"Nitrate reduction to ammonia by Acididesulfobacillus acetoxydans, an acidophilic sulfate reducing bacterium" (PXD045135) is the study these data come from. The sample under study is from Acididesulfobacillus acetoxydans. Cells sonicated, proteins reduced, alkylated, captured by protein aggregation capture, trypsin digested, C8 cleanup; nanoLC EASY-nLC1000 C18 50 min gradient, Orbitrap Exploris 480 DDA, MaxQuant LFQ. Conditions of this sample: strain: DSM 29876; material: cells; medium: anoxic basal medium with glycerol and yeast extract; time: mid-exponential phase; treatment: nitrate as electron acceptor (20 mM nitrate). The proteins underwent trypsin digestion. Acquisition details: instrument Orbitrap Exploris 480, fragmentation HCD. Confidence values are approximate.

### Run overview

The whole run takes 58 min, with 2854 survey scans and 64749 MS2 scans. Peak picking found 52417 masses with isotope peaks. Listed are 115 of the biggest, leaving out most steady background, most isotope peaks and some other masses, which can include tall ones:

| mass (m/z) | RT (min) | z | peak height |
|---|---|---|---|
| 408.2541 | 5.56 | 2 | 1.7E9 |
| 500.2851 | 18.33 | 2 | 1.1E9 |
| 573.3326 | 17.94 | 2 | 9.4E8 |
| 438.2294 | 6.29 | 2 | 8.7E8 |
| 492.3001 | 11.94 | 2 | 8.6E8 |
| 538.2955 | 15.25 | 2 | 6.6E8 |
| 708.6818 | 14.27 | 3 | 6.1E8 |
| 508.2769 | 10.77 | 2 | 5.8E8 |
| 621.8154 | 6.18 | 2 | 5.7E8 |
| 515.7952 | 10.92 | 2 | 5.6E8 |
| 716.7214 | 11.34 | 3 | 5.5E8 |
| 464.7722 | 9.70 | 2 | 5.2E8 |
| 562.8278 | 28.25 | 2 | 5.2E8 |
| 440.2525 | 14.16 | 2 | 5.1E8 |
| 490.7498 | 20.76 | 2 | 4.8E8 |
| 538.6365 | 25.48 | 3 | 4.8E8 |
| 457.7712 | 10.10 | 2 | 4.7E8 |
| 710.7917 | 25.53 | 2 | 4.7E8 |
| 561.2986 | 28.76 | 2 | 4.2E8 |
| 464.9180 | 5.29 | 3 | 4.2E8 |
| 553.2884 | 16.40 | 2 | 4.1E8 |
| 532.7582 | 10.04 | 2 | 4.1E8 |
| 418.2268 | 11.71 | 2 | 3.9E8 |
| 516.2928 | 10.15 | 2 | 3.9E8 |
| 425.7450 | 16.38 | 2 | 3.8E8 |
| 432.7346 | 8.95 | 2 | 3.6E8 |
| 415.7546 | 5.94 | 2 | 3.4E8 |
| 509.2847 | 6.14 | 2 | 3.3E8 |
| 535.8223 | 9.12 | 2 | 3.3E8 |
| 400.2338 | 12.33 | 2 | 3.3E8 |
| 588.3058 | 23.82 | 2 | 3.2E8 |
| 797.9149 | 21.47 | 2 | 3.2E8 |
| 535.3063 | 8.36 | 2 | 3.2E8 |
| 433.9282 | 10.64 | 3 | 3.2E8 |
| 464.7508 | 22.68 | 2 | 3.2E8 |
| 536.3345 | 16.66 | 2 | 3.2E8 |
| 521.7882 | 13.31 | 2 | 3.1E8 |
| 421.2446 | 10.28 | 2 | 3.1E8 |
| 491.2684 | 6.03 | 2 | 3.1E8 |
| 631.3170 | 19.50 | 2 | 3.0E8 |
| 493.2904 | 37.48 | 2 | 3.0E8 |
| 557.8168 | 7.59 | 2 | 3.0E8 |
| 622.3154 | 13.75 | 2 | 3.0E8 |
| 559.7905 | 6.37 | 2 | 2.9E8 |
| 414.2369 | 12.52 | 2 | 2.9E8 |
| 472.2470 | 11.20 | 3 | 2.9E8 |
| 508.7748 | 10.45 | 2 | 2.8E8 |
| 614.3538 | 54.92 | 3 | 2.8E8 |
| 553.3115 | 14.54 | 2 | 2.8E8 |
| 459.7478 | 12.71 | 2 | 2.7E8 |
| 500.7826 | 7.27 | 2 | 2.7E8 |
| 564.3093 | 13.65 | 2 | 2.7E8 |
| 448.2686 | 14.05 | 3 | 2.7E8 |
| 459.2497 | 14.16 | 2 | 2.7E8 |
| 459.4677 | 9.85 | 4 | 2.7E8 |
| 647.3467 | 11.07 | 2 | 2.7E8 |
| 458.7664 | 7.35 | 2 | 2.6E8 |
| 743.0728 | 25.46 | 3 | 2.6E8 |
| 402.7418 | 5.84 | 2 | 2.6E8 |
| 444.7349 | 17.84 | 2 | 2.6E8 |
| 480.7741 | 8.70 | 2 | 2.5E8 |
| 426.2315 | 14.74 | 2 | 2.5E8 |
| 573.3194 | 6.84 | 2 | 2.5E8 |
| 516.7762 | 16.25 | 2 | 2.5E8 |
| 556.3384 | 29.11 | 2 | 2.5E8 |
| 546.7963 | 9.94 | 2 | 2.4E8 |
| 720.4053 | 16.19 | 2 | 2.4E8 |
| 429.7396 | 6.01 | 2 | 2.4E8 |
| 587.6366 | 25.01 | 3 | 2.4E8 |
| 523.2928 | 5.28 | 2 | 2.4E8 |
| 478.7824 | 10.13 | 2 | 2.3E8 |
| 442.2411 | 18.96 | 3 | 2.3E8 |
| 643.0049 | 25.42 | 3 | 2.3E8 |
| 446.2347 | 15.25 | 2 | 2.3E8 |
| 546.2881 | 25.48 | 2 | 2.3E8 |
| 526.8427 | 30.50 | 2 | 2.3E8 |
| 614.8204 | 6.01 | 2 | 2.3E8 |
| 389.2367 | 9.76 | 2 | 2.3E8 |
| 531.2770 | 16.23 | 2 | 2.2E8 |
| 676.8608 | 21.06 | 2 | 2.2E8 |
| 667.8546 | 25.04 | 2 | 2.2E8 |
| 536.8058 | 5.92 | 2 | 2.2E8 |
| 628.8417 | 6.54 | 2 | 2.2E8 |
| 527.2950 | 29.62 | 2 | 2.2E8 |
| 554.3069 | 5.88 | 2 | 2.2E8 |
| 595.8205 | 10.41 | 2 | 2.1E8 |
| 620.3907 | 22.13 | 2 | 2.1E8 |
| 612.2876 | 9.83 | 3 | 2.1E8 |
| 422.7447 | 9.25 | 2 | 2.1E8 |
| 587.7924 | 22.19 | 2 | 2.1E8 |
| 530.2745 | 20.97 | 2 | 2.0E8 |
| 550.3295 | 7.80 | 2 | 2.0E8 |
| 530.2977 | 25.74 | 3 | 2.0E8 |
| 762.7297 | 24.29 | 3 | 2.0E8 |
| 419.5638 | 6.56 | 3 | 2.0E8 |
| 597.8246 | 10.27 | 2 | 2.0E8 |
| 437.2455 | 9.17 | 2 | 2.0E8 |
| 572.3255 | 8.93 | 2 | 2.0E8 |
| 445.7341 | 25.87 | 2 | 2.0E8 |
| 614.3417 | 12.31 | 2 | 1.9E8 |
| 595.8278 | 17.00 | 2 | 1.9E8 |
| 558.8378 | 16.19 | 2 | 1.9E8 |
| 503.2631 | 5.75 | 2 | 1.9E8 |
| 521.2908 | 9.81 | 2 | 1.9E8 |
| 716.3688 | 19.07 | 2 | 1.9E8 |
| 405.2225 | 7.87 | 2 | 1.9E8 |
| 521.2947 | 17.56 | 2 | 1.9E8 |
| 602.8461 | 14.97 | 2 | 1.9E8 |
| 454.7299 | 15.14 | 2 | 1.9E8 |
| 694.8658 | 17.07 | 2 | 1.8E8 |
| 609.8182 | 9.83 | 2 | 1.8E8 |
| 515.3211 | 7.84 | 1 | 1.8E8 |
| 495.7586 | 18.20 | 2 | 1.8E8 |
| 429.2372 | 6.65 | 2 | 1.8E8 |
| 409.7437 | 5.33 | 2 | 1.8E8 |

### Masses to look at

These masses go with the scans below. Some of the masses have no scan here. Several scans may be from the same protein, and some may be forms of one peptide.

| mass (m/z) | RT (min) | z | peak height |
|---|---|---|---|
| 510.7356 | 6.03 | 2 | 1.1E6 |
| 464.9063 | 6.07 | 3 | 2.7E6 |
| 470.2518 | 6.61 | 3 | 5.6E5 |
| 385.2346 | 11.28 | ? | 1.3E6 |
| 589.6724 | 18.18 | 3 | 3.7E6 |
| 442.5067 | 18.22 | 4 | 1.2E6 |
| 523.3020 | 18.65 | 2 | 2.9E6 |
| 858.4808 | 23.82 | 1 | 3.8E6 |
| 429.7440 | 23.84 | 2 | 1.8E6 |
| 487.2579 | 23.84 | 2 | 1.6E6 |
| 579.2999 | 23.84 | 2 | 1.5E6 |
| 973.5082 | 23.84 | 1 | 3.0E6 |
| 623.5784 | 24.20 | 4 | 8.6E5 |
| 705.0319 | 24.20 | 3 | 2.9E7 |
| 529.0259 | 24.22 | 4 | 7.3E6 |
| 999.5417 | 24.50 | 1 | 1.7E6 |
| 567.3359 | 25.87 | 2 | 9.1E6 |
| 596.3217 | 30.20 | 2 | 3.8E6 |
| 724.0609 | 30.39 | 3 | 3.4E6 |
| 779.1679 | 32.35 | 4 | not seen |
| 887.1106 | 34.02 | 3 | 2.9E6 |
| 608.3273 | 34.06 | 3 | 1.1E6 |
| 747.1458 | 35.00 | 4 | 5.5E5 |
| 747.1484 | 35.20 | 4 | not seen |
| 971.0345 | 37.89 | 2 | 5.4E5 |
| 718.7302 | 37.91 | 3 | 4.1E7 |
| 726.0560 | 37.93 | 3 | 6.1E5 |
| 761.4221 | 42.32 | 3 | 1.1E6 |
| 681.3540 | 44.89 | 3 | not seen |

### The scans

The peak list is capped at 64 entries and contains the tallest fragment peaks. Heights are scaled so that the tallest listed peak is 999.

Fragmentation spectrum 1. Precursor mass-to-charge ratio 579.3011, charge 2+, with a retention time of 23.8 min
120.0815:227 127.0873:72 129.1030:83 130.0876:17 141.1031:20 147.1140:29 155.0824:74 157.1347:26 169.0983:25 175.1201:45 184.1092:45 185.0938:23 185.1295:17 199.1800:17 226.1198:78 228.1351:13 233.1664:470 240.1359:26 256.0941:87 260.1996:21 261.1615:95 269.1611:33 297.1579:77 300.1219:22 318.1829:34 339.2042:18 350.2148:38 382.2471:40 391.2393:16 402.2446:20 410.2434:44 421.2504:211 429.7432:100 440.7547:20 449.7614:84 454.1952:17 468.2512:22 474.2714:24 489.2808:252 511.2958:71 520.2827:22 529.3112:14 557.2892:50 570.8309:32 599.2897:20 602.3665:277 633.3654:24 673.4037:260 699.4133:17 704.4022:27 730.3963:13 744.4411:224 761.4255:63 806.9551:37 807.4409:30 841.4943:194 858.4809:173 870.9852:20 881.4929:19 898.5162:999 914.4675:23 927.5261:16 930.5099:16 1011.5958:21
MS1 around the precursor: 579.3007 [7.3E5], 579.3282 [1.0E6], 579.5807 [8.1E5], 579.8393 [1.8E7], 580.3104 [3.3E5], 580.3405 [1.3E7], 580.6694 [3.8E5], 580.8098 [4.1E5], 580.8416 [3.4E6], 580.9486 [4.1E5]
Possible peptides: {"T[Dehydrated]TDPGALEMLK": "less likely", "TT[Dehydrated]DPGALEMLK": "less likely", "TTD[Dehydrated]PGALEMLK": "less likely"}
Positional isomers that this scan does not fully resolve.
Explained peaks, assuming the first: 129.1030 y_1-H2O, 130.0876 y_1-NH3, 147.1140 y_1, 185.0938 b_2, 260.1996 y_2, 300.1219 b_3, 391.2393 y_3, 429.7432 y_8^2+, 454.1952 b_5, 520.2827 y_4, 633.3654 y_5, 704.4022 y_6, 761.4255 y_7, 858.4809 y_8

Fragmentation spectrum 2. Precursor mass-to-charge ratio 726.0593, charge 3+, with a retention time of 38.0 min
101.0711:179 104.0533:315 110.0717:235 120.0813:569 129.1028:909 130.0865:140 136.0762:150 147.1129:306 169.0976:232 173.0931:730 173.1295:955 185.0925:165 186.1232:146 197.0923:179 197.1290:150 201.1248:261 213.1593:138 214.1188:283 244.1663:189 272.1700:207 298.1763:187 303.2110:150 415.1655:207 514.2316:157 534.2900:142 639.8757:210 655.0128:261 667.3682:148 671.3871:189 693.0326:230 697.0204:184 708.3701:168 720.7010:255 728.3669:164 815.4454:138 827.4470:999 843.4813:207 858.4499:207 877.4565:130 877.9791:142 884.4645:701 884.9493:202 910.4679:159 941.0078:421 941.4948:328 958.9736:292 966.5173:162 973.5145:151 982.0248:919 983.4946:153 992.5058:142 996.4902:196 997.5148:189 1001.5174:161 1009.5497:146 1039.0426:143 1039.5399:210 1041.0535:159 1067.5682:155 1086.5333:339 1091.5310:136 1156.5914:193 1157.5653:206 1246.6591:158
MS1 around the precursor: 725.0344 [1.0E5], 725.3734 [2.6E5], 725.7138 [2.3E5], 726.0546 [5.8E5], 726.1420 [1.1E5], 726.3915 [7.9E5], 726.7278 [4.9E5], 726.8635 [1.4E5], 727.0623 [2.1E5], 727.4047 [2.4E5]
Possible peptides: {"VNPDRPMSVLTDAILSGQLK and a sodium ion in place of a proton (+21.982 Da), position not fixed by the fragments": "about even"}
Explained peaks: 101.0711 imm(Q), 104.0533 imm(M), 129.1028 y_1-H2O, 130.0865 y_1-NH3, 147.1129 y_1, 186.1232 a_2, 197.0923 b_2-NH3, 214.1188 b_2, 534.2900 y_10^2+, 655.0128 y_18^3+, 693.0326 y_19^3+, 958.9736 b_18^2+, 966.5173 y_9, 973.5145 y_18-NH3^2+, 982.0248 y_18^2+, 996.4902 b_9, 1039.0426 y_19^2+, 1039.5399 y_19^2+ isotope, 1067.5682 y_10

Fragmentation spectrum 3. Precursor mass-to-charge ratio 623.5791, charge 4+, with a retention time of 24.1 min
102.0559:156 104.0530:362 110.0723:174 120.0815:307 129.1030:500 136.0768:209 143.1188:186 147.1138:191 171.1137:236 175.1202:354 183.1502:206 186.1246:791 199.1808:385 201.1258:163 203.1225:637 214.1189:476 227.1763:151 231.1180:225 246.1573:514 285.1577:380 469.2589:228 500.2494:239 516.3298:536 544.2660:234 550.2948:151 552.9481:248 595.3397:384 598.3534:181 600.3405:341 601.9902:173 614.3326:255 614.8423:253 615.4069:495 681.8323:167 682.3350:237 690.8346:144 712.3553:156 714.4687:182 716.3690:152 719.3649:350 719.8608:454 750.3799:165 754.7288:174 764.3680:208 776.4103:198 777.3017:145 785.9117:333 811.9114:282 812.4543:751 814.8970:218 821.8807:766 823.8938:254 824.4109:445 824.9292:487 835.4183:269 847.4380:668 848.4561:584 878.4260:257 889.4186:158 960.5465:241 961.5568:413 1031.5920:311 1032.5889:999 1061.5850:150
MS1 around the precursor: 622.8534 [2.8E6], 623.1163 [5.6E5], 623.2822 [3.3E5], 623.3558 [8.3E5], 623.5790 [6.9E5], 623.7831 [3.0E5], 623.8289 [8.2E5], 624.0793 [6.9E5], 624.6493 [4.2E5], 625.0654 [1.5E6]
Possible peptides: {"MVNIAM[Oxidation]HGHNPVLSEMVVAAARK": "highly likely"}
Explained peaks: 102.0559 imm(E), 104.0530 imm(M), 110.0723 imm(H), 129.1030 y_1-H2O, 147.1138 y_1, 203.1225 a_2, 231.1180 b_2, 516.3298 y_5, 714.4687 y_7, 814.8970 b_15-H2O^2+, 823.8938 b_15^2+, 889.4186 b_16^2+, 1061.5850 y_10

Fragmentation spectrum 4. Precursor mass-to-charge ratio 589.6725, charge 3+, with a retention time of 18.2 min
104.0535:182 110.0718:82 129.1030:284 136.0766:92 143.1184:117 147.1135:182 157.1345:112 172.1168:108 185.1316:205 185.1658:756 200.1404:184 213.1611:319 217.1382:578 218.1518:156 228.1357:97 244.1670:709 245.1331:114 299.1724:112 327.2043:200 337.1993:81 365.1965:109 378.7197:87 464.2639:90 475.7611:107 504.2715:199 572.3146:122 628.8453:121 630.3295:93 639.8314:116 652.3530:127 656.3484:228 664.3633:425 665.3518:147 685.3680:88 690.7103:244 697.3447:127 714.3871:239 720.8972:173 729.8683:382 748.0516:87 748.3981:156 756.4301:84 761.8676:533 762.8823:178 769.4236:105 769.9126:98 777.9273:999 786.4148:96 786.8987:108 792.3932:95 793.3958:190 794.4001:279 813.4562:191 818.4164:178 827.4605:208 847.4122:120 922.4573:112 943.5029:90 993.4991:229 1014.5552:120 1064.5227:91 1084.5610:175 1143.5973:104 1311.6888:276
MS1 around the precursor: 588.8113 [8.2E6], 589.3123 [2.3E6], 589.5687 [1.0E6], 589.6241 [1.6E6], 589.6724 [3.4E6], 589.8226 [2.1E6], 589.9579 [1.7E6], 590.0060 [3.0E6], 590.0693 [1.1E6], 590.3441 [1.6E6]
Possible peptides: {"LVNIAIEAYKHRDPK": "almost certain"}
Explained peaks: 110.0718 imm(H), 129.1030 y_1-H2O, 136.0766 imm(Y), 147.1135 y_1, 185.1658 a_2, 213.1611 b_2, 244.1670 y_2, 299.1724 int. NIA, 327.2043 b_3, 628.8453 y_10^2+, 652.3530 y_5, 664.3633 y_11^2+, 777.9273 y_13^2+, 827.4605 y_14^2+, 1014.5552 y_8, 1143.5973 y_9

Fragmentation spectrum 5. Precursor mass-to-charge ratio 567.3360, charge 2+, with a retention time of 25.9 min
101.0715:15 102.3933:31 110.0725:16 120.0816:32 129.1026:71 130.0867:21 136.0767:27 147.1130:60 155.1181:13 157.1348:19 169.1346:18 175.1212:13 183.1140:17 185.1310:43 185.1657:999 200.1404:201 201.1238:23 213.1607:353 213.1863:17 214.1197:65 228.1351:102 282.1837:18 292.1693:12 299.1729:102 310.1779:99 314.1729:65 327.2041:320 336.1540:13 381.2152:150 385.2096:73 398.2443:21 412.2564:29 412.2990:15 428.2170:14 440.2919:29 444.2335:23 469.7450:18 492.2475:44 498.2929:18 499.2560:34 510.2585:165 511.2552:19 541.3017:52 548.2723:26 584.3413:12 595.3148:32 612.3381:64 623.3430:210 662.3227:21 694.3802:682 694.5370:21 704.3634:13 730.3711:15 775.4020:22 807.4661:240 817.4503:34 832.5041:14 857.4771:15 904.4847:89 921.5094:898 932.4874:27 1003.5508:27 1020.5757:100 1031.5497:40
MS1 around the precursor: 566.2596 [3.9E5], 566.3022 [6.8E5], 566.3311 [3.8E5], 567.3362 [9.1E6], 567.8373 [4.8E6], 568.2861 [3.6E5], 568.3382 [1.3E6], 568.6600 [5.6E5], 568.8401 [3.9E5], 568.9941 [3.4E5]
Against scan 4, the neutral mass is about 633.34 Da lighter. Shared peaks include that scan's b_2, b_3 and y_1. Shifted by that mass: that scan's y_8 to 381.2152 (y_3 here), y_9 to 510.2585 (y_4 here).
Possible peptides: {"LVNIAIEAYK": "almost certain"}
Explained peaks: 129.1026 y_1-H2O, 130.0867 y_1-NH3, 136.0767 imm(Y), 147.1130 y_1, 157.1348 int. IA-CO, 185.1310 int. IA, 185.1657 a_2, 200.1404 int. NI-CO, 213.1607 b_2, 214.1197 int. VN, 228.1351 int. NI, 292.1693 y_2-H2O, 299.1729 int. NIA, 310.1779 y_2, 314.1729 int. AIE, 327.2041 b_3, 381.2152 y_3, 385.2096 int. AIEA, 398.2443 int. VNIA, 412.2564 int. NIAI, 440.2919 b_4, 492.2475 y_4-H2O, 510.2585 y_4, 623.3430 y_5, 694.3802 y_6, 807.4661 y_7, 904.4847 y_8-NH3, 921.5094 y_8, 1003.5508 y_9-NH3, 1020.5757 y_9

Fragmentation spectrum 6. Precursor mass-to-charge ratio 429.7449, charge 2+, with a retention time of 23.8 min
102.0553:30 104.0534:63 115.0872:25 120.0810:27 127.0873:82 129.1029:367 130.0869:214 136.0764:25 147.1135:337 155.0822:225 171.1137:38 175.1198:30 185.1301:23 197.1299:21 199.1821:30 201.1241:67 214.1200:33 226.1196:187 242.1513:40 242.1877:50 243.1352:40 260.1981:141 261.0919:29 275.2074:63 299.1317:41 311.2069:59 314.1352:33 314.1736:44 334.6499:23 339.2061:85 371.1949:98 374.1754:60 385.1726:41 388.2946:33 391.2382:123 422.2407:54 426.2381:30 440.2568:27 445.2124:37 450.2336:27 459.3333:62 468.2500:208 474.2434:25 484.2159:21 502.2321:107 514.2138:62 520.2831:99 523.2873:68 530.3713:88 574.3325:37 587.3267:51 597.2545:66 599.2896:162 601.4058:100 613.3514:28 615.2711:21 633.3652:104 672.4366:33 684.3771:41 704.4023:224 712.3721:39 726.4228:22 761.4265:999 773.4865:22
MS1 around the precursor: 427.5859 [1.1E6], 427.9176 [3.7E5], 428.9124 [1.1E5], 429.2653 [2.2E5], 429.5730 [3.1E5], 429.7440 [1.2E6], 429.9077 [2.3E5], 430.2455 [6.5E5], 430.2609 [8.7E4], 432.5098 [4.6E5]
Possible peptides: {"PGALEMLK": "almost certain"}
Explained peaks: 102.0553 imm(E), 104.0534 imm(M), 127.0873 a_2, 129.1029 y_1-H2O, 130.0869 y_1-NH3, 147.1135 y_1, 155.0822 b_2, 185.1301 int. AL, 226.1196 b_3, 242.1513 int. GAL, 242.1877 y_2-H2O, 243.1352 int. LE, 260.1981 y_2, 261.0919 int. EM, 311.2069 a_4, 314.1736 int. ALE, 339.2061 b_4, 371.1949 int. GALE, 374.1754 int. LEM, 391.2382 y_3, 445.2124 int. ALEM, 450.2336 b_5-H2O, 468.2500 b_5, 520.2831 y_4, 599.2896 b_6, 633.3652 y_5, 684.3771 a_7, 704.4023 y_6, 712.3721 b_7, 761.4265 y_7

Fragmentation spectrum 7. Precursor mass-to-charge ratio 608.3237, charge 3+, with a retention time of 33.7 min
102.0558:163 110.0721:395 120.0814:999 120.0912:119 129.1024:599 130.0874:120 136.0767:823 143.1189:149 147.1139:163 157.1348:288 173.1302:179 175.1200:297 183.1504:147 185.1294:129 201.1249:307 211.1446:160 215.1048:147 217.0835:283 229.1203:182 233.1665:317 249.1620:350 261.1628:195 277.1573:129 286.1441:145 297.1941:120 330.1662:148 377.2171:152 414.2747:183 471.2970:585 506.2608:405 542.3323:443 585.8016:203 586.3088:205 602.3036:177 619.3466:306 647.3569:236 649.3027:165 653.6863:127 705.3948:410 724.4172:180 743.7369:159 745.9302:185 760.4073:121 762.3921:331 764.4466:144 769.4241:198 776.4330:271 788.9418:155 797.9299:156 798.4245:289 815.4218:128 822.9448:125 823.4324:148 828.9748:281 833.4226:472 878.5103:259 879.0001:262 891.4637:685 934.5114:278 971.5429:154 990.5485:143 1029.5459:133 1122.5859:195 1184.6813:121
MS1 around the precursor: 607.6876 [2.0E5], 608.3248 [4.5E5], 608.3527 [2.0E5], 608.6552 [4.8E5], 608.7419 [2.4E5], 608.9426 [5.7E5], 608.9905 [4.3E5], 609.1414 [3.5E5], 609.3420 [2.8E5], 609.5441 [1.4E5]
Possible peptides: {"FGLM[Oxidation]SPLAVDAYAGPGLK": "almost certain"}
Explained peaks: 120.0814 imm(F), 129.1024 y_1-H2O, 130.0874 y_1-NH3, 136.0767 imm(Y), 147.1139 y_1, 286.1441 int. AVD, 414.2747 y_4, 471.2970 y_5, 542.3323 y_6, 649.3027 b_6, 705.3948 y_7, 762.3921 b_7, 769.4241 b_8-CH4SO, 776.4330 y_8, 815.4218 b_8-H2O, 833.4226 b_8, 891.4637 y_9
Another precursor seems to contribute: TDIYLDPLIKPLGVNHKFGAEVLETTR (5+), giving 175.1200 y_1, 217.0835 b_2, 330.1662 b_3, 377.2171 y_3, 506.2608 y_4, 619.3466 y_5, 1122.5859 y_10

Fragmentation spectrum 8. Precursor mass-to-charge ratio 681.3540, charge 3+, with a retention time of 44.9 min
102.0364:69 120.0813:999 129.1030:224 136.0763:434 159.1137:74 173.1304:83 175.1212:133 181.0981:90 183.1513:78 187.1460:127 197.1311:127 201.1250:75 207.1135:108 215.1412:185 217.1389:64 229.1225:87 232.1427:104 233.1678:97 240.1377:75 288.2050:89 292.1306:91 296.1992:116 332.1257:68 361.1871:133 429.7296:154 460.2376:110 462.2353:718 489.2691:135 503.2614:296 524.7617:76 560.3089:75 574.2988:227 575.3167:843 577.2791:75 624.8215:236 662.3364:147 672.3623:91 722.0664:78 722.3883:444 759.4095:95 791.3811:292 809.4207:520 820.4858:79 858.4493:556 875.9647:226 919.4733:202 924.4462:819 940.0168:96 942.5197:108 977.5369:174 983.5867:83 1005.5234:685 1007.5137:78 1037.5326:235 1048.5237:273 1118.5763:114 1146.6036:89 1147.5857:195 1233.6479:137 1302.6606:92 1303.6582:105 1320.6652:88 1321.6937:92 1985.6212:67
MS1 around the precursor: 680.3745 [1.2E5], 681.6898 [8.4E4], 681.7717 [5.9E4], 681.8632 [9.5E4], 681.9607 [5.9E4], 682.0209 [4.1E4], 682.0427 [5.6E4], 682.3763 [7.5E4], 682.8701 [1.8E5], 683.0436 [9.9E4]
Possible peptides: {"YQERPLAFLDSFLTEGR": "almost certain"}
Explained peaks: 120.0813 imm(F), 136.0763 imm(Y), 175.1212 y_1, 181.0981 y_3^2+, 187.1460 int. LT-CO, 197.1311 int. LT-H2O, 215.1412 int. LT, 232.1427 y_2, 292.1306 b_2, 361.1871 y_3, 429.7296 b_7^2+, 462.2353 y_4, 503.2614 b_8^2+, 575.3167 y_5, 577.2791 b_4, 722.3883 y_6, 809.4207 y_7, 858.4493 b_7, 875.9647 y_15^2+, 924.4462 y_8, 1005.5234 b_8, 1037.5326 y_9, 1233.6479 b_10, 1302.6606 b_11-H2O, 1303.6582 b_11-NH3, 1320.6652 b_11

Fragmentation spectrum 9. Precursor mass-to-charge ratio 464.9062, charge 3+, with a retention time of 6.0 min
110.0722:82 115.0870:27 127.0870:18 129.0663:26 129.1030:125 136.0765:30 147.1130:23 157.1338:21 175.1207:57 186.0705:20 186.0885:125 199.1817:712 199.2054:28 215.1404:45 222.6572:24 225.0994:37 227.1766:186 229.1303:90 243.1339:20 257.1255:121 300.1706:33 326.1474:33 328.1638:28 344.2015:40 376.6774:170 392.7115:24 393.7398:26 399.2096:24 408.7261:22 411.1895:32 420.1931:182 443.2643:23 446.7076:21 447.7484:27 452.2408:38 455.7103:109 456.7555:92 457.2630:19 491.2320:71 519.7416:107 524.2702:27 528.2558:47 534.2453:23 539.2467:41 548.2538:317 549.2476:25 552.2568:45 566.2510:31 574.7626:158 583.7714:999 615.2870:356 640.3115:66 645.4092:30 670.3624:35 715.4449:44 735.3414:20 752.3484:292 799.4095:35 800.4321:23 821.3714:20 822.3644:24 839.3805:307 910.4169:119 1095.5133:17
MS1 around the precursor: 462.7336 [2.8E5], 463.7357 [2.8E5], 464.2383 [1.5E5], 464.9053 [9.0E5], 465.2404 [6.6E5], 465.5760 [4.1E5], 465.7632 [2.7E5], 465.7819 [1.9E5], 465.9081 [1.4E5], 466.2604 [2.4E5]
Possible peptides: {"LIAGGAASHSEH[Oxidation]AR": "more likely than not"}
Explained peaks: 110.0722 imm(H), 129.0663 int. AG, 175.1207 y_1, 186.0885 int. AGG, 199.1817 a_2, 225.0994 int. SH, 227.1766 b_2, 229.1303 y_2-NH3, 257.1255 int. AGGA, 376.6774 y_6^2+, 399.2096 y_3, 411.1895 y_7-H2O^2+, 420.1931 y_7^2+, 446.7076 y_8-H2O^2+, 455.7103 y_8^2+, 491.2320 y_9^2+, 519.7416 y_10^2+, 528.2558 y_4, 539.2467 y_11-H2O^2+, 548.2538 y_11^2+, 574.7626 y_12-H2O^2+, 583.7714 y_12^2+, 615.2870 y_5, 640.3115 y_13^2+, 752.3484 y_6, 821.3714 y_7-H2O, 839.3805 y_7, 910.4169 y_8

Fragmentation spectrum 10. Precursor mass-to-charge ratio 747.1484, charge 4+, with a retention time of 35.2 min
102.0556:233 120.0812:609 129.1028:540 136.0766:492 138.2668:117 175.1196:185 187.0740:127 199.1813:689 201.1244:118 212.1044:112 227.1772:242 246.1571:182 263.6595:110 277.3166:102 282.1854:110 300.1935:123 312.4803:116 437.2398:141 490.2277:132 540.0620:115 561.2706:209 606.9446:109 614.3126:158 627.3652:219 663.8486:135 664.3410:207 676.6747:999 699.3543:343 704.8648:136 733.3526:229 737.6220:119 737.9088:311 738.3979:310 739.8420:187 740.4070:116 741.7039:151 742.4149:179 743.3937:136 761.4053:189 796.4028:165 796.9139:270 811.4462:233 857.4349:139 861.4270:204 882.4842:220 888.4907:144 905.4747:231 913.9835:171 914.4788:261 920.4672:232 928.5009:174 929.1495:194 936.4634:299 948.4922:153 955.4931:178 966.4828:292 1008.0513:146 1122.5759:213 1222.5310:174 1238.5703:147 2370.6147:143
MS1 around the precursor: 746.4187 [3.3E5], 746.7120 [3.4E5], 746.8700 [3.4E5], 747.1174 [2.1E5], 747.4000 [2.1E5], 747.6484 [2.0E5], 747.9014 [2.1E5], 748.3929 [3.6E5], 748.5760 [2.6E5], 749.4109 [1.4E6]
Possible peptides: {"IITTEAIMKIPSAQHLAFSAETAAEDAR": "highly likely"}
Explained peaks: 102.0556 imm(E), 120.0812 imm(F), 175.1196 y_1, 199.1813 a_2, 227.1772 b_2, 246.1571 y_2, 490.2277 y_4, 561.2706 y_5, 733.3526 y_7, 740.4070 b_14-H2O^2+, 920.4672 y_26^3+, 936.4634 y_18^2+, 1122.5759 y_21^2+, 1238.5703 y_12

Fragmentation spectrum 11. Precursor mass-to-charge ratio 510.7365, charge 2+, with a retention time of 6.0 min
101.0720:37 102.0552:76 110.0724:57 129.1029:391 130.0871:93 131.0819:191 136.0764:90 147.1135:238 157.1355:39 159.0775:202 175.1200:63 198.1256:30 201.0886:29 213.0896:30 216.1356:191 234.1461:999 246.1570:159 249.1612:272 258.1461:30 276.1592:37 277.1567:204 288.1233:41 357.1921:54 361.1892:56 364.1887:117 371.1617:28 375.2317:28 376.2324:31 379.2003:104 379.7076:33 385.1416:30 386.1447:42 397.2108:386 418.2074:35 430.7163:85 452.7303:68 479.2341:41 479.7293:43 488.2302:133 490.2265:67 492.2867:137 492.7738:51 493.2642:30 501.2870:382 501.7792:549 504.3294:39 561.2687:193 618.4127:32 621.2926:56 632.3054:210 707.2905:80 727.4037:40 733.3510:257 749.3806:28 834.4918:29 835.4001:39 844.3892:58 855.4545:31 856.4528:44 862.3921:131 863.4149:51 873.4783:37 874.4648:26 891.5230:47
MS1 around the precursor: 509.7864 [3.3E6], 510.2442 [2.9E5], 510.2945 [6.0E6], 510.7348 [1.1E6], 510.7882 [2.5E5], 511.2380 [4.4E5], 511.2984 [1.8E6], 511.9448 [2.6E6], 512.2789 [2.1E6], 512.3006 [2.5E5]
Compared with scan 10, this peptide measures about 1965.11 Da lighter. The peaks in common include that scan's y_1, y_2, y_4, y_5 and y_7.
Possible peptides: {"SAETAAEDAR": "almost certain"}
Explained peaks: 102.0552 imm(E), 131.0819 a_2, 159.0775 b_2, 175.1200 y_1, 246.1570 y_2, 288.1233 b_3, 361.1892 y_3, 371.1617 b_4-H2O, 490.2265 y_4, 561.2687 y_5, 632.3054 y_6, 733.3510 y_7, 844.3892 y_8-H2O, 862.3921 y_8

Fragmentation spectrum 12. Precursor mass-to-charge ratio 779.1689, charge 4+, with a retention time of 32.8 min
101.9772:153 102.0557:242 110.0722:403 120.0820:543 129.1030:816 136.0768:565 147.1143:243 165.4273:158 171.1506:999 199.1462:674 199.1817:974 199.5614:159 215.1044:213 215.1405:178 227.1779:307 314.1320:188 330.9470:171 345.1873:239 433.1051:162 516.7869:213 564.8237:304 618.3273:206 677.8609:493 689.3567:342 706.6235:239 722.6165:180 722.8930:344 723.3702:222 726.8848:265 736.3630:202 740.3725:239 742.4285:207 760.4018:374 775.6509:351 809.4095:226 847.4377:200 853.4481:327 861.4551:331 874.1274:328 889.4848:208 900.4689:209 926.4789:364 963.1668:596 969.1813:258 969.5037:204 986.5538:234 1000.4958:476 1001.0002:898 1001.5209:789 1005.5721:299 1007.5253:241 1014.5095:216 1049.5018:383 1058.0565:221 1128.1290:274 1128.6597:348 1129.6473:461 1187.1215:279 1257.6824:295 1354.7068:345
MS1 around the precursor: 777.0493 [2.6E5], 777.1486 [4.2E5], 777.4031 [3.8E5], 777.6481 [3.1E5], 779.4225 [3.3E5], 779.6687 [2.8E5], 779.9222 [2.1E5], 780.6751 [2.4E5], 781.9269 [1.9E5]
Against scan 10, the neutral mass is about 128.08 Da heavier. The peaks in common include scan 10's b_2. Shifted by that mass, divided by the ion's charge: that scan's y_5 to 689.3567 (y_6 here), y_18^2+ to 1000.4958 (y_19^2+ here), y_26^3+ to 963.1668 (y_27^3+ here).
Possible peptides: {"IITTEAIMKIPSAQHLAFSAETAAEDARK": "highly likely"}
Explained peaks: 102.0557 imm(E), 110.0722 imm(H), 120.0820 imm(F), 129.1030 y_1-H2O, 147.1143 y_1, 199.1817 a_2, 227.1779 b_2, 345.1873 y_6^2+, 618.3273 y_5, 689.3567 y_6, 740.3725 y_14^2+, 742.4285 b_7, 760.4018 y_7, 861.4551 y_8, 963.1668 y_27^3+, 1000.4958 y_19^2+, 1001.0002 y_19^2+ isotope

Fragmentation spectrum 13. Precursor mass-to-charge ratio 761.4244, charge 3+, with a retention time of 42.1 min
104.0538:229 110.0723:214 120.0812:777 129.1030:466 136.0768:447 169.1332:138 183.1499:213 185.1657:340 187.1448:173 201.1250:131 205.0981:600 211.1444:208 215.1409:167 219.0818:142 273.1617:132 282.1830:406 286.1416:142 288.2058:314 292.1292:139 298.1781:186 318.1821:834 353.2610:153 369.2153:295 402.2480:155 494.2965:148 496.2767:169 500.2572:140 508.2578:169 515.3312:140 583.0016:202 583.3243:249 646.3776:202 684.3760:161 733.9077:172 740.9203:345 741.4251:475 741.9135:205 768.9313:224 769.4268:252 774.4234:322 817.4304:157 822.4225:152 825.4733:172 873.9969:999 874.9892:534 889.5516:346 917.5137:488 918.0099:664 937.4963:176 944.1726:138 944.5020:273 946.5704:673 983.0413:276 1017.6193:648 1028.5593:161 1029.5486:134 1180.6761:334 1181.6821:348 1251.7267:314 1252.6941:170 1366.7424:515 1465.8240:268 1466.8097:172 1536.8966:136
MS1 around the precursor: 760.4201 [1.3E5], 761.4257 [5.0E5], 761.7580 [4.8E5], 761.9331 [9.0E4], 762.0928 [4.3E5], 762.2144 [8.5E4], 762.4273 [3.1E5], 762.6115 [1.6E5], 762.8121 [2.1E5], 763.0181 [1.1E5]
Possible peptides: {"FGLMSPLAVDAYAGPGLKSFLK": "highly likely"}
Explained peaks: 104.0538 imm(M), 120.0812 imm(F), 129.1030 y_1-H2O, 136.0768 imm(Y), 183.1499 int. PL-CO, 205.0981 b_2, 211.1444 int. PL, 219.0818 int. MS, 282.1830 int. PLA, 286.1416 int. AVD, 292.1292 int. YAG, 298.1781 int. SPL, 318.1821 b_3, 369.2153 int. SPLA, 494.2965 y_4, 496.2767 int. PLAVD, 768.9313 y_15^2+, 769.4268 y_15^2+ isotope, 817.4304 b_8, 825.4733 y_16^2+, 873.9969 y_17^2+, 889.5516 y_8, 917.5137 y_18^2+, 918.0099 y_18^2+ isotope, 946.5704 y_9, 983.0413 y_19^2+, 1017.6193 y_10, 1180.6761 y_11, 1181.6821 y_11 isotope, 1251.7267 y_12, 1366.7424 y_13, 1465.8240 y_14

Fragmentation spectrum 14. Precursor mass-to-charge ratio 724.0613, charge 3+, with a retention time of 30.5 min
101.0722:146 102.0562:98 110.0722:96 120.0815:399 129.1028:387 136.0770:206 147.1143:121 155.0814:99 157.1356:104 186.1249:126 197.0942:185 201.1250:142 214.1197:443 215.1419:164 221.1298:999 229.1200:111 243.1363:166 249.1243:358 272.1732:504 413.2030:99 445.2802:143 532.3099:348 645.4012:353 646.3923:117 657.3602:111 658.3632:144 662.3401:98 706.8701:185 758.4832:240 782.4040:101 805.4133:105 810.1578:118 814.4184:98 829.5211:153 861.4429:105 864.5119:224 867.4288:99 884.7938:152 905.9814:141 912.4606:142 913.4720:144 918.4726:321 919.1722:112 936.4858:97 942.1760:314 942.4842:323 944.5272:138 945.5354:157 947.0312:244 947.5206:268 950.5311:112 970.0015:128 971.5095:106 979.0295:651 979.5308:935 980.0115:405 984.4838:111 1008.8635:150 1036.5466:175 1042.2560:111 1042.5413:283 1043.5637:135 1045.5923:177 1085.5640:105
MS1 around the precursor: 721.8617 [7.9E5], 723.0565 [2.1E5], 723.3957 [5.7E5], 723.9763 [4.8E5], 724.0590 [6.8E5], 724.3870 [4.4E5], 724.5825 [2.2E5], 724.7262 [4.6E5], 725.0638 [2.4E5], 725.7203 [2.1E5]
Possible peptides: {"VNPDRPM[Oxidation]SVLTDAILSGQLK": "highly likely"}
Explained peaks: 101.0722 imm(Q), 129.1028 y_1-H2O, 147.1143 y_1, 186.1249 a_2, 197.0942 b_2-NH3, 214.1197 b_2, 445.2802 y_4, 532.3099 y_5, 645.4012 y_6, 662.3401 b_6-NH3, 758.4832 y_7, 829.5211 y_8, 947.0312 y_18-CH4SO^2+, 979.0295 y_18^2+, 979.5308 y_18^2+ isotope, 1045.5923 y_10

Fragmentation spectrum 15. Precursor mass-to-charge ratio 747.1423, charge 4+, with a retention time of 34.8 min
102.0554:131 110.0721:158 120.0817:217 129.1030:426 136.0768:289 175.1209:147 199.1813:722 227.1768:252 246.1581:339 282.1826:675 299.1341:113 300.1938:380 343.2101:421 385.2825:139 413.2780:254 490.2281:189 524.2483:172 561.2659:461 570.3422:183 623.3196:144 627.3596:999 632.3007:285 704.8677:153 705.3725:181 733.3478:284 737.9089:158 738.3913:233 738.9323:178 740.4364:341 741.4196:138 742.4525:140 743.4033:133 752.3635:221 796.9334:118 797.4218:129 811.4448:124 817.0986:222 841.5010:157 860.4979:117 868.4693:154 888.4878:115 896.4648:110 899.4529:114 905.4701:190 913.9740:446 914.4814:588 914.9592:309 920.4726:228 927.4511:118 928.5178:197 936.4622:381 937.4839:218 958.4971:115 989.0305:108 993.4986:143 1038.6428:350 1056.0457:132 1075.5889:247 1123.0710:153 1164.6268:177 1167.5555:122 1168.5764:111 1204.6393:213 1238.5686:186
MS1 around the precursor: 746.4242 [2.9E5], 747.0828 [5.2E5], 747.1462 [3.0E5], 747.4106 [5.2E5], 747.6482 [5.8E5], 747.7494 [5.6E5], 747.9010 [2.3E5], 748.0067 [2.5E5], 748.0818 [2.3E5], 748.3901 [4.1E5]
The same precursor as scan 10 and at about the same time. Recurring here: scan 10's y_1, y_2, y_4, y_5, y_7, y_12, y_18^2+ and y_26^3+.
Possible peptides: {"IITTEAIMKIPSAQHLAFSAETAAEDAR": "highly likely"}
Explained peaks: 102.0554 imm(E), 110.0721 imm(H), 120.0817 imm(F), 175.1209 y_1, 199.1813 a_2, 227.1768 b_2, 246.1581 y_2, 490.2281 y_4, 561.2659 y_5, 632.3007 y_6, 733.3478 y_7, 742.4525 b_7, 920.4726 y_26^3+, 927.4511 y_18-H2O^2+, 936.4622 y_18^2+, 1167.5555 y_11, 1204.6393 b_23-NH3^2+, 1238.5686 y_12
Another precursor seems to contribute: VSILPGGSPQVEFSTIGNIPAR (3+), giving 300.1938 b_3, 343.2101 y_3, 413.2780 b_4, 570.3422 y_5, 627.3596 y_6, 1075.5889 y_10, 1164.6268 b_12

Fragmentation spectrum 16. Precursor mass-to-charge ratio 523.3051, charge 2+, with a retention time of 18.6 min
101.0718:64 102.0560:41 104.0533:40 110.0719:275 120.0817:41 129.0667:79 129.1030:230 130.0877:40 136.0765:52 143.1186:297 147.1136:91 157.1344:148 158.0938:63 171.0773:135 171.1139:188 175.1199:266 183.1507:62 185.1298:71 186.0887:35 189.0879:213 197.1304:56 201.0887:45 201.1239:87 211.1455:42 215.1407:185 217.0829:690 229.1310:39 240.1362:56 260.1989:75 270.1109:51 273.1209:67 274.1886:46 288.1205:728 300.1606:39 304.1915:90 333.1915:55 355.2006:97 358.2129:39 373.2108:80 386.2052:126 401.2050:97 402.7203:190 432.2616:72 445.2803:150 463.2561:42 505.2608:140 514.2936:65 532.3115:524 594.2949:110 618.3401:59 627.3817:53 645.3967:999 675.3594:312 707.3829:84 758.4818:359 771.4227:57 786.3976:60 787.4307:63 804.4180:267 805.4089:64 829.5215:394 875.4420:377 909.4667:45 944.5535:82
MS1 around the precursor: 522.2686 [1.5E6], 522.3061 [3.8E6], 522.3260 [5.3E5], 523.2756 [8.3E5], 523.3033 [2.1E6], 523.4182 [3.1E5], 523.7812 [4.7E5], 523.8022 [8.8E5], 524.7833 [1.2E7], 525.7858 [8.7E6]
Compared with scan 14, the neutral mass is about 1124.57 Da lighter. The peaks in common include that scan's y_1, y_4, y_5, y_6, y_7 and y_8.
Possible peptides: {"TDAILSGQLK": "highly likely"}
Explained peaks: 101.0718 imm(Q), 129.1030 y_1-H2O, 130.0877 y_1-NH3, 147.1136 y_1, 157.1344 int. AI-CO, 158.0938 int. GQ-CO, 185.1298 int. AI, 186.0887 int. GQ, 189.0879 a_2, 201.1239 int. LS, 217.0829 b_2, 260.1989 y_2, 270.1109 b_3-H2O, 273.1209 int. SGQ, 288.1205 b_3, 373.2108 a_4, 386.2052 int. LSGQ, 401.2050 b_4, 445.2803 y_4, 514.2936 b_5, 532.3115 y_5, 627.3817 y_6-H2O, 645.3967 y_6, 758.4818 y_7, 786.3976 b_8, 829.5215 y_8, 944.5535 y_9

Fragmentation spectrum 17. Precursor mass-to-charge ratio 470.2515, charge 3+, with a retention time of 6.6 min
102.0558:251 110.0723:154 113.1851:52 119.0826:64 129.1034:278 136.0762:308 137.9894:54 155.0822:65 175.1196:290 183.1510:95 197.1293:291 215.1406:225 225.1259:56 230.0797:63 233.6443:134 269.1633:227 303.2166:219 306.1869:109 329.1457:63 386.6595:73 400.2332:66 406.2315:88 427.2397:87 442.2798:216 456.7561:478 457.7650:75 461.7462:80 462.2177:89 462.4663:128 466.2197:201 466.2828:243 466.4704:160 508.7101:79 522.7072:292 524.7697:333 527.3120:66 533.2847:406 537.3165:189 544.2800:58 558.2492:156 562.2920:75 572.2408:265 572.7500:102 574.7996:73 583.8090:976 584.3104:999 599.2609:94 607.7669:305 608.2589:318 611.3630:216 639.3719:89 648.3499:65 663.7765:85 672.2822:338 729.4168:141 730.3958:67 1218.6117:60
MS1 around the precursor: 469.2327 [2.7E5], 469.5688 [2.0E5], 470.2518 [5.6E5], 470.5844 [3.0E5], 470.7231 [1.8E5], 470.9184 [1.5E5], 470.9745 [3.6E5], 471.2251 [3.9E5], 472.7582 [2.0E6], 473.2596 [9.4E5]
Possible peptides: {"ELTH[Oxidation]TARPSGAPR": "highly likely"}
Explained peaks: 102.0558 a_1, 110.0723 imm(H), 175.1196 y_1, 215.1406 a_2, 225.1259 b_2-H2O, 400.2332 y_4, 406.2315 y_8^2+, 456.7561 y_9^2+, 461.7462 b_8^2+, 524.7697 b_10-H2O^2+, 533.2847 y_10^2+, 574.7996 y_11-H2O^2+, 583.8090 y_11^2+, 584.3104 y_6

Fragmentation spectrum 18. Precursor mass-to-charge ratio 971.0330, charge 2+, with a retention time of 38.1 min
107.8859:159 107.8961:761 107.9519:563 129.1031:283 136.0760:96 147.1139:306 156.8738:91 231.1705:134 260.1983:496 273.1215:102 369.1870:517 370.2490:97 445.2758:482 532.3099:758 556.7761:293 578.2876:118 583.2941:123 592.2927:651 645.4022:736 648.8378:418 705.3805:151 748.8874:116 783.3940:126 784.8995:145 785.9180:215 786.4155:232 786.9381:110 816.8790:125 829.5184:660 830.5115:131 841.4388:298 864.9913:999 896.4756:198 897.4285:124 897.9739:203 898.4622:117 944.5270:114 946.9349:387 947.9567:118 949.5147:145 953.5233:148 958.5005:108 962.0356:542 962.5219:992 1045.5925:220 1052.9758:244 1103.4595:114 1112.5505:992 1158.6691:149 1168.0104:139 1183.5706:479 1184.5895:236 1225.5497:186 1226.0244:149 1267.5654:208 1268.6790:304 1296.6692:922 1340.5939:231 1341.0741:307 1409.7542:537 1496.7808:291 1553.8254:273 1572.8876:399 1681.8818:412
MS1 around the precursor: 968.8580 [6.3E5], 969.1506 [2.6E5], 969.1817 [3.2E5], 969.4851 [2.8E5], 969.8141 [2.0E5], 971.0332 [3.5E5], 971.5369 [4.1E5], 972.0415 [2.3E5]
Relative to scan 16, the neutral mass is about 895.46 Da heavier. Recurring here: scan 16's y_1, y_2, y_4, y_5, y_6 and y_8. Moved by the same mass: scan 16's b_2 to 1112.5505 (b_10 here), b_3 to 1183.5706 (b_11 here), b_4 to 1296.6692 (b_12 here), b_5 to 1409.7542 (b_13 here), b_8 to 1681.8818 (b_16 here).
Possible peptides: {"PDRPMSVLTDAILSGQLK": "almost certain"}
Explained peaks: 129.1031 y_1-H2O, 147.1139 y_1, 260.1983 y_2, 273.1215 int. SGQ, 369.1870 b_3, 370.2490 y_3-H2O, 445.2758 y_4, 532.3099 y_5, 556.7761 b_10^2+, 583.2941 b_11-H2O^2+, 592.2927 b_11^2+, 645.4022 y_6, 648.8378 b_12^2+, 705.3805 b_13^2+, 748.8874 b_14^2+, 783.3940 b_7, 786.9381 y_15^2+, 829.5184 y_8, 841.4388 b_16^2+, 864.9913 y_16^2+, 896.4756 b_8, 897.9739 b_17^2+, 944.5270 y_9, 962.0356 precursor-H2O^2+, 962.5219 precursor-NH3^2+, 1045.5925 y_10, 1112.5505 b_10, 1158.6691 y_11, 1183.5706 b_11, 1268.6790 a_12, 1296.6692 b_12, 1409.7542 b_13, 1496.7808 b_14, 1553.8254 b_15, 1572.8876 y_15, 1681.8818 b_16

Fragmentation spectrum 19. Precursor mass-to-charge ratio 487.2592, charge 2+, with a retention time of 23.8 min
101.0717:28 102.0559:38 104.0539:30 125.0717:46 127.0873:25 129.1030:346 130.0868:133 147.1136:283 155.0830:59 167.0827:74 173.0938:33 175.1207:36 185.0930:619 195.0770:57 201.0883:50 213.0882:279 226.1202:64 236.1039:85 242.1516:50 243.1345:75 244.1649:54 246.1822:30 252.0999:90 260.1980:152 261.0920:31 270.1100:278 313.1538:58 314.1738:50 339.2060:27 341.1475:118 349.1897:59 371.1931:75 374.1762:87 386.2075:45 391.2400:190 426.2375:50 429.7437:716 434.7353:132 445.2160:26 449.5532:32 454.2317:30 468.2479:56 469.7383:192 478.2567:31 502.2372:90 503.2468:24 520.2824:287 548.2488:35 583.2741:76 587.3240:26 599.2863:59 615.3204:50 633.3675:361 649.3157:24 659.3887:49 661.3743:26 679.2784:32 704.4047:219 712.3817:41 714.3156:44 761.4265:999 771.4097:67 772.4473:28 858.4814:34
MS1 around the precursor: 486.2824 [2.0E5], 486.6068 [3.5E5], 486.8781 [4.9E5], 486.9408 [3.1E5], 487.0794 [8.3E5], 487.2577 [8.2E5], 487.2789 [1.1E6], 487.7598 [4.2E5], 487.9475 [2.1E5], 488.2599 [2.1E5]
Compared with scan 6, the neutral mass is about 115.03 Da heavier. The two peak together, so the shorter may have broken off the longer in the ion source. Shared peaks include scan 6's y_1, y_2, y_3, y_4, y_5, y_6 and y_7. Shifted by that mass: that scan's b_2 to 270.1100 (b_3 here), b_3 to 341.1475 (b_4 here), b_4 to 454.2317 (b_5 here), b_5 to 583.2741 (b_6 here), b_6 to 714.3156 (b_7 here).
Possible peptides: {"DPGALEMLK": "almost certain"}
Explained peaks: 102.0559 imm(E), 104.0539 imm(M), 127.0873 int. PG-CO, 129.1030 y_1-H2O, 130.0868 y_1-NH3, 147.1136 y_1, 155.0830 int. PG, 185.0930 a_2, 195.0770 b_2-H2O, 213.0882 b_2, 226.1202 int. PGA, 242.1516 int. GAL, 243.1345 int. LE, 252.0999 b_3-H2O, 260.1980 y_2, 261.0920 int. EM, 270.1100 b_3, 313.1538 a_4, 314.1738 int. ALE, 339.2060 int. PGAL, 341.1475 b_4, 371.1931 int. GALE, 374.1762 int. LEM, 391.2400 y_3, 426.2375 a_5, 429.7437 y_8^2+, 445.2160 int. ALEM, 454.2317 b_5, 468.2479 int. PGALE, 478.2567 precursor-H2O^2+, 520.2824 y_4, 583.2741 b_6, 599.2863 int. PGALEM, 633.3675 y_5, 704.4047 y_6, 714.3156 b_7, 761.4265 y_7, 858.4814 y_8

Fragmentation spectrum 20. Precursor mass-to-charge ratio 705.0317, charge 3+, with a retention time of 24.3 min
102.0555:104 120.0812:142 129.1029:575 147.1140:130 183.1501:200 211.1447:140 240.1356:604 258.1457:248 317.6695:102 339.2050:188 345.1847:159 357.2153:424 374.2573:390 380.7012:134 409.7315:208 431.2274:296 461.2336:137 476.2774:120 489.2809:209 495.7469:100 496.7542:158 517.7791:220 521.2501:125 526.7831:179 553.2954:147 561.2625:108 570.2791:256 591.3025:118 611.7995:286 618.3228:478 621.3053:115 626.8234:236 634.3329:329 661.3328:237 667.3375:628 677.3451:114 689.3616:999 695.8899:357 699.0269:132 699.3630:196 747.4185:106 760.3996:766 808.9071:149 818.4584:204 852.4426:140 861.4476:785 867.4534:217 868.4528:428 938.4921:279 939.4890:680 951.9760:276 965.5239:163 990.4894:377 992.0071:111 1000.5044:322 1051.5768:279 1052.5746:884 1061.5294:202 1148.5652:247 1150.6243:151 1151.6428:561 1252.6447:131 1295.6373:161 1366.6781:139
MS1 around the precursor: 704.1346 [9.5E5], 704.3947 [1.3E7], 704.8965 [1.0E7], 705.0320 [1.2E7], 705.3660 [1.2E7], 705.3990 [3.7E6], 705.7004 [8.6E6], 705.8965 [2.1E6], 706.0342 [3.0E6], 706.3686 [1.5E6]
Relative to scan 12, the neutral mass is about 1000.57 Da lighter. Recurring here: scan 12's y_1, y_5, y_6, y_6^2+, y_7, y_8 and y_19^2+.
Possible peptides: {"IPSAQHLAFSAETAAEDARK": "almost certain"}
Explained peaks: 102.0555 imm(E), 120.0812 imm(F), 129.1029 y_1-H2O, 147.1140 y_1, 183.1501 a_2, 211.1447 b_2, 317.6695 b_6^2+, 345.1847 y_6^2+, 374.2573 y_3, 380.7012 y_7^2+, 409.7315 b_8^2+, 431.2274 y_8^2+, 489.2809 y_4, 495.7469 y_9^2+, 517.7791 b_10-H2O^2+, 521.2501 int. PSAQH, 526.7831 b_10^2+, 553.2954 b_11-H2O^2+, 618.3228 y_5, 626.8234 b_12^2+, 634.3329 b_6, 667.3375 y_19^3+, 677.3451 b_13^2+, 689.3616 y_6, 699.0269 precursor-H2O^3+, 699.3630 precursor-NH3^3+, 747.4185 b_7, 760.3996 y_7, 808.9071 y_15^2+, 818.4584 b_8, 861.4476 y_8, 951.9760 y_18^2+, 965.5239 b_9, 990.4894 y_9, 1000.5044 y_19^2+, 1061.5294 y_10, 1148.5652 y_11, 1252.6447 b_12, 1295.6373 y_12, 1366.6781 y_13
Another precursor seems to contribute: EKVLAYLDTVEK (2+), giving 258.1457 b_2, 357.2153 b_3, 476.2774 y_4, 591.3025 y_5, 867.4534 y_7, 938.4921 y_8, 1051.5768 y_9

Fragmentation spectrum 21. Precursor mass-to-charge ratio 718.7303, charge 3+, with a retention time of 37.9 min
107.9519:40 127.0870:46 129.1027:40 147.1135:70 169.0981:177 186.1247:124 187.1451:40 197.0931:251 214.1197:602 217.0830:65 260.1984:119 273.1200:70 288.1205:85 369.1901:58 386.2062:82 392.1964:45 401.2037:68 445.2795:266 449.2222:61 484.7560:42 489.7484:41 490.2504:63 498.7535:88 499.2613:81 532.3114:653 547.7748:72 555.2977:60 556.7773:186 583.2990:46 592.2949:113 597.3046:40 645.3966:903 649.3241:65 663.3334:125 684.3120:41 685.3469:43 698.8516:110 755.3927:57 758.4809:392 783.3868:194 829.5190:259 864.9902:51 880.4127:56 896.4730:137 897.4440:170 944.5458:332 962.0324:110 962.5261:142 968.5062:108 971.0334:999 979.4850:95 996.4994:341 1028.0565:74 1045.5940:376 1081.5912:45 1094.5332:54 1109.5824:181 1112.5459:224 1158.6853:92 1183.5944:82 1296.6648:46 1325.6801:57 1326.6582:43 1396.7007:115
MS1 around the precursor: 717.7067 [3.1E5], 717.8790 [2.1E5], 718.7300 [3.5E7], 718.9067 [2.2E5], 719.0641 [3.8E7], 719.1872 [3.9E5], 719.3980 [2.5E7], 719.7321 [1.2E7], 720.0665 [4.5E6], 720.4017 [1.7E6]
Against scan 14, this peptide measures about 15.99 Da lighter. Recurring here: that scan's b_2, y_1, y_4, y_5, y_6, y_7, y_8 and y_10. Moved by the same mass, divided by the ion's charge: scan 14's y_18^2+ to 971.0334.
Possible peptides: {"VNPDRPMSVLTDAILSGQLK": "almost certain"}
Explained peaks: 129.1027 y_1-H2O, 147.1135 y_1, 186.1247 a_2, 197.0931 b_2-NH3, 214.1197 b_2, 217.0830 int. TD, 260.1984 y_2, 273.1200 int. SGQ, 288.1205 int. TDA, 369.1901 int. PDR, 386.2062 int. LSGQ, 401.2037 int. LTDA, 445.2795 y_4, 449.2222 b_8^2+, 489.7484 b_9-H2O^2+, 498.7535 b_9^2+, 532.3114 y_5, 555.2977 b_10^2+, 597.3046 b_11-NH3^2+, 645.3966 y_6, 663.3334 b_12^2+, 698.8516 b_13^2+, 755.3927 b_14^2+, 758.4809 y_7, 829.5190 y_8, 864.9902 y_16^2+, 944.5458 y_9, 962.0324 y_18-H2O^2+, 962.5261 y_18-NH3^2+, 968.5062 a_9, 971.0334 y_18^2+, 996.4994 b_9, 1028.0565 y_19^2+, 1045.5940 y_10, 1081.5912 a_10, 1109.5824 b_10, 1158.6853 y_11, 1396.7007 b_13

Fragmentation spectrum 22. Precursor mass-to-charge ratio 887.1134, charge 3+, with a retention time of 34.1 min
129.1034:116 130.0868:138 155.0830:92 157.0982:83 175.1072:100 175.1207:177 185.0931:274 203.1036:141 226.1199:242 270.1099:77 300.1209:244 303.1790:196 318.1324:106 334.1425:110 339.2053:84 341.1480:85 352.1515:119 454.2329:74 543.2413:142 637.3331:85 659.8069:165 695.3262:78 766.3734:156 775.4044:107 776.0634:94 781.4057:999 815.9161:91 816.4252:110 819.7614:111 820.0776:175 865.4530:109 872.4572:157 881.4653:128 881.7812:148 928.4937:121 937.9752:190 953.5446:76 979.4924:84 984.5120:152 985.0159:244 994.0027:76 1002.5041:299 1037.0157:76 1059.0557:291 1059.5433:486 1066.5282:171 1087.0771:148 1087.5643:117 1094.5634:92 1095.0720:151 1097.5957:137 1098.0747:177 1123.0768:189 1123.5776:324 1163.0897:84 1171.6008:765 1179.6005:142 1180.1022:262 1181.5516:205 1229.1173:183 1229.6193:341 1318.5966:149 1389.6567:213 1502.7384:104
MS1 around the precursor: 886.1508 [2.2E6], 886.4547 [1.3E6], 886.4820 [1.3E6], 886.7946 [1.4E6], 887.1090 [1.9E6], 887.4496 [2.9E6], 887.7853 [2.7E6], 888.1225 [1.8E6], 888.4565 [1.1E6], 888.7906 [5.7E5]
Possible peptides: {"TTDPGALEMLKIAHDSNVETVFDR": "almost certain"}
Explained peaks: 155.0830 int. PG, 175.1072 a_2, 175.1207 y_1, 185.0931 b_2-H2O, 203.1036 b_2, 226.1199 int. PGA, 270.1099 int. DPG, 300.1209 b_3-H2O, 318.1324 b_3, 339.2053 int. PGAL, 341.1480 int. DPGA, 543.2413 b_6, 637.3331 y_5, 659.8069 y_11^2+, 695.3262 y_12^2+, 766.3734 y_6, 781.4057 y_21^3+, 815.9161 y_14^2+, 816.4252 y_14^2+ isotope, 865.4530 y_7, 872.4572 y_15^2+, 937.9752 y_16^2+, 979.4924 y_8, 994.0027 y_17-NH3^2+, 1002.5041 y_17^2+, 1059.0557 y_18^2+, 1066.5282 y_9, 1094.5634 y_19^2+, 1095.0720 y_19^2+ isotope, 1123.0768 y_20^2+, 1123.5776 y_20^2+ isotope, 1163.0897 y_21-NH3^2+, 1171.6008 y_21^2+, 1181.5516 y_10, 1229.1173 y_22^2+, 1229.6193 y_22^2+ isotope, 1318.5966 y_11, 1389.6567 y_12, 1502.7384 y_13

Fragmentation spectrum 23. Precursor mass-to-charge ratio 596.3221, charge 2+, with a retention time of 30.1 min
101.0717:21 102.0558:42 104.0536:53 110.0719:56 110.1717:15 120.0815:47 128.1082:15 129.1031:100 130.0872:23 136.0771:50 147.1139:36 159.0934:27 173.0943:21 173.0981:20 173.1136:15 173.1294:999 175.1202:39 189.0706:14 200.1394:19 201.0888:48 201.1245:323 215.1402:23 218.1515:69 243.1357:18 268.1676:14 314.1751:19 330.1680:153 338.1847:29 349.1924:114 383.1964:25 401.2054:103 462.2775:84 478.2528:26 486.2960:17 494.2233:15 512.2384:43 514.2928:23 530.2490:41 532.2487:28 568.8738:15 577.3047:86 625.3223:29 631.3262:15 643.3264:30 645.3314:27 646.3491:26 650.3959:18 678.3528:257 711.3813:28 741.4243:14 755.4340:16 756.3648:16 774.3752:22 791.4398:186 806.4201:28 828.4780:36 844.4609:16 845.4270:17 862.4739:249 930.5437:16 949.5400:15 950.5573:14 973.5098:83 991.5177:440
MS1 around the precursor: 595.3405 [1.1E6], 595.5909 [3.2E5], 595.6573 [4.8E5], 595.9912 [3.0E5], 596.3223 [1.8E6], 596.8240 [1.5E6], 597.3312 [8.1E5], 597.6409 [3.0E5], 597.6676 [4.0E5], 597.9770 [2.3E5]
Possible peptides: {"SIEALTDIMAK": "almost certain"}
Explained peaks: 102.0558 imm(E), 104.0536 imm(M), 129.1031 y_1-H2O, 130.0872 y_1-NH3, 147.1139 y_1, 173.0943 int. EA-CO, 173.1294 a_2, 200.1394 y_2-H2O, 201.0888 int. EA, 201.1245 b_2, 215.1402 int. LT, 218.1515 y_2, 243.1357 int. IE, 314.1751 int. IEA, 330.1680 b_3, 349.1924 y_3, 383.1964 b_4-H2O, 401.2054 b_4, 462.2775 y_4, 486.2960 a_5, 514.2928 b_5, 577.3047 y_5, 678.3528 y_6, 791.4398 y_7, 844.4609 y_8-H2O, 862.4739 y_8, 973.5098 y_9-H2O, 991.5177 y_9

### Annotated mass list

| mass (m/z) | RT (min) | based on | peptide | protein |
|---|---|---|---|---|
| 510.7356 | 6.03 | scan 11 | SAETAAEDAR | Carbon monoxide dehydrogenase (A0A8S0WZ83) |
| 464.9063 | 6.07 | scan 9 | LIAGGAASHSEH[Oxidation]AR (uncertain) | Carbon monoxide dehydrogenase (A0A8S0WZ83), if the peptide is right |
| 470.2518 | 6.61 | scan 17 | ELTH[Oxidation]TARPSGAPR | Carbon monoxide dehydrogenase (A0A8S0WZ83) |
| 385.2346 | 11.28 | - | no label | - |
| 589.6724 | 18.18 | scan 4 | LVNIAIEAYKHRDPK | Carbon monoxide dehydrogenase (A0A8S0WZ83) |
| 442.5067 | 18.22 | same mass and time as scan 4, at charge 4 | LVNIAIEAYKHRDPK | Carbon monoxide dehydrogenase (A0A8S0WZ83) |
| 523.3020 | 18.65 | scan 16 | TDAILSGQLK | Carbon monoxide dehydrogenase (A0A8S0WZ83) |
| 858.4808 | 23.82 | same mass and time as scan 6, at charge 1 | PGALEMLK | Carbon monoxide dehydrogenase (A0A8S0WZ83) |
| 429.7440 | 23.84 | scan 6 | PGALEMLK | Carbon monoxide dehydrogenase (A0A8S0WZ83) |
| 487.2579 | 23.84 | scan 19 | DPGALEMLK | Carbon monoxide dehydrogenase (A0A8S0WZ83) |
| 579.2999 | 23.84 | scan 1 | T[Dehydrated]TDPGALEMLK (only a guess) | Carbon monoxide dehydrogenase (A0A8S0WZ83), if the peptide is right |
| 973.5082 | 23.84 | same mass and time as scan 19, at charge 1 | DPGALEMLK | Carbon monoxide dehydrogenase (A0A8S0WZ83) |
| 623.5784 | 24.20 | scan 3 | MVNIAM[Oxidation]HGHNPVLSEMVVAAARK | Carbon monoxide dehydrogenase (A0A8S0WZ83) |
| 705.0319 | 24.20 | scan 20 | IPSAQHLAFSAETAAEDARK | Carbon monoxide dehydrogenase (A0A8S0WZ83) |
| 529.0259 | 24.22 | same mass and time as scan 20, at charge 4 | IPSAQHLAFSAETAAEDARK | Carbon monoxide dehydrogenase (A0A8S0WZ83) |
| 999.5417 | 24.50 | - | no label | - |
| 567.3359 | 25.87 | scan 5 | LVNIAIEAYK | Carbon monoxide dehydrogenase (A0A8S0WZ83) |
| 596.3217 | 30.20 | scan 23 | SIEALTDIMAK | Carbon monoxide dehydrogenase (A0A8S0WZ83) |
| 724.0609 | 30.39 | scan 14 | VNPDRPM[Oxidation]SVLTDAILSGQLK | Carbon monoxide dehydrogenase (A0A8S0WZ83) |
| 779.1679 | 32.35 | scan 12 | IITTEAIMKIPSAQHLAFSAETAAEDARK | Carbon monoxide dehydrogenase (A0A8S0WZ83) |
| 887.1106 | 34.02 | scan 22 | TTDPGALEMLKIAHDSNVETVFDR | Carbon monoxide dehydrogenase (A0A8S0WZ83) |
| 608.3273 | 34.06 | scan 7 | FGLM[Oxidation]SPLAVDAYAGPGLK | Carbon monoxide dehydrogenase (A0A8S0WZ83) |
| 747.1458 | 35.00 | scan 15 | IITTEAIMKIPSAQHLAFSAETAAEDAR | Carbon monoxide dehydrogenase (A0A8S0WZ83) |
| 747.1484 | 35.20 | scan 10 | IITTEAIMKIPSAQHLAFSAETAAEDAR | Carbon monoxide dehydrogenase (A0A8S0WZ83) |
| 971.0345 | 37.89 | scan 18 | PDRPMSVLTDAILSGQLK | Carbon monoxide dehydrogenase (A0A8S0WZ83) |
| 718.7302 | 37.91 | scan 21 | VNPDRPMSVLTDAILSGQLK | Carbon monoxide dehydrogenase (A0A8S0WZ83) |
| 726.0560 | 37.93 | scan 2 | VNPDRPMSVLTDAILSGQLK and a sodium ion in place of a proton (+21.982 Da), position not fixed by the fragments (only a guess) | Carbon monoxide dehydrogenase (A0A8S0WZ83), if the peptide is right |
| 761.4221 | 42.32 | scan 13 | FGLMSPLAVDAYAGPGLKSFLK | Carbon monoxide dehydrogenase (A0A8S0WZ83) |
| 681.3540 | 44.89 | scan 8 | YQERPLAFLDSFLTEGR | Carbon monoxide dehydrogenase (A0A8S0WZ83) |

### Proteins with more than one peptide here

- Scans 3, 4, 5, 6, 7, 8, 10, 11, 12, 13, 14, 15, 16, 17, 18, 19, 20, 21, 22 and 23: 18 peptides of Carbon monoxide dehydrogenase (DEACI_1305, A0A8S0WZ83). These scans cover residues 6-18, 28-51, 177-193, 274-296, 370-413, 429-459 and 505-526 of its 672 residues. Scans 1, 2 and 9 may belong here too.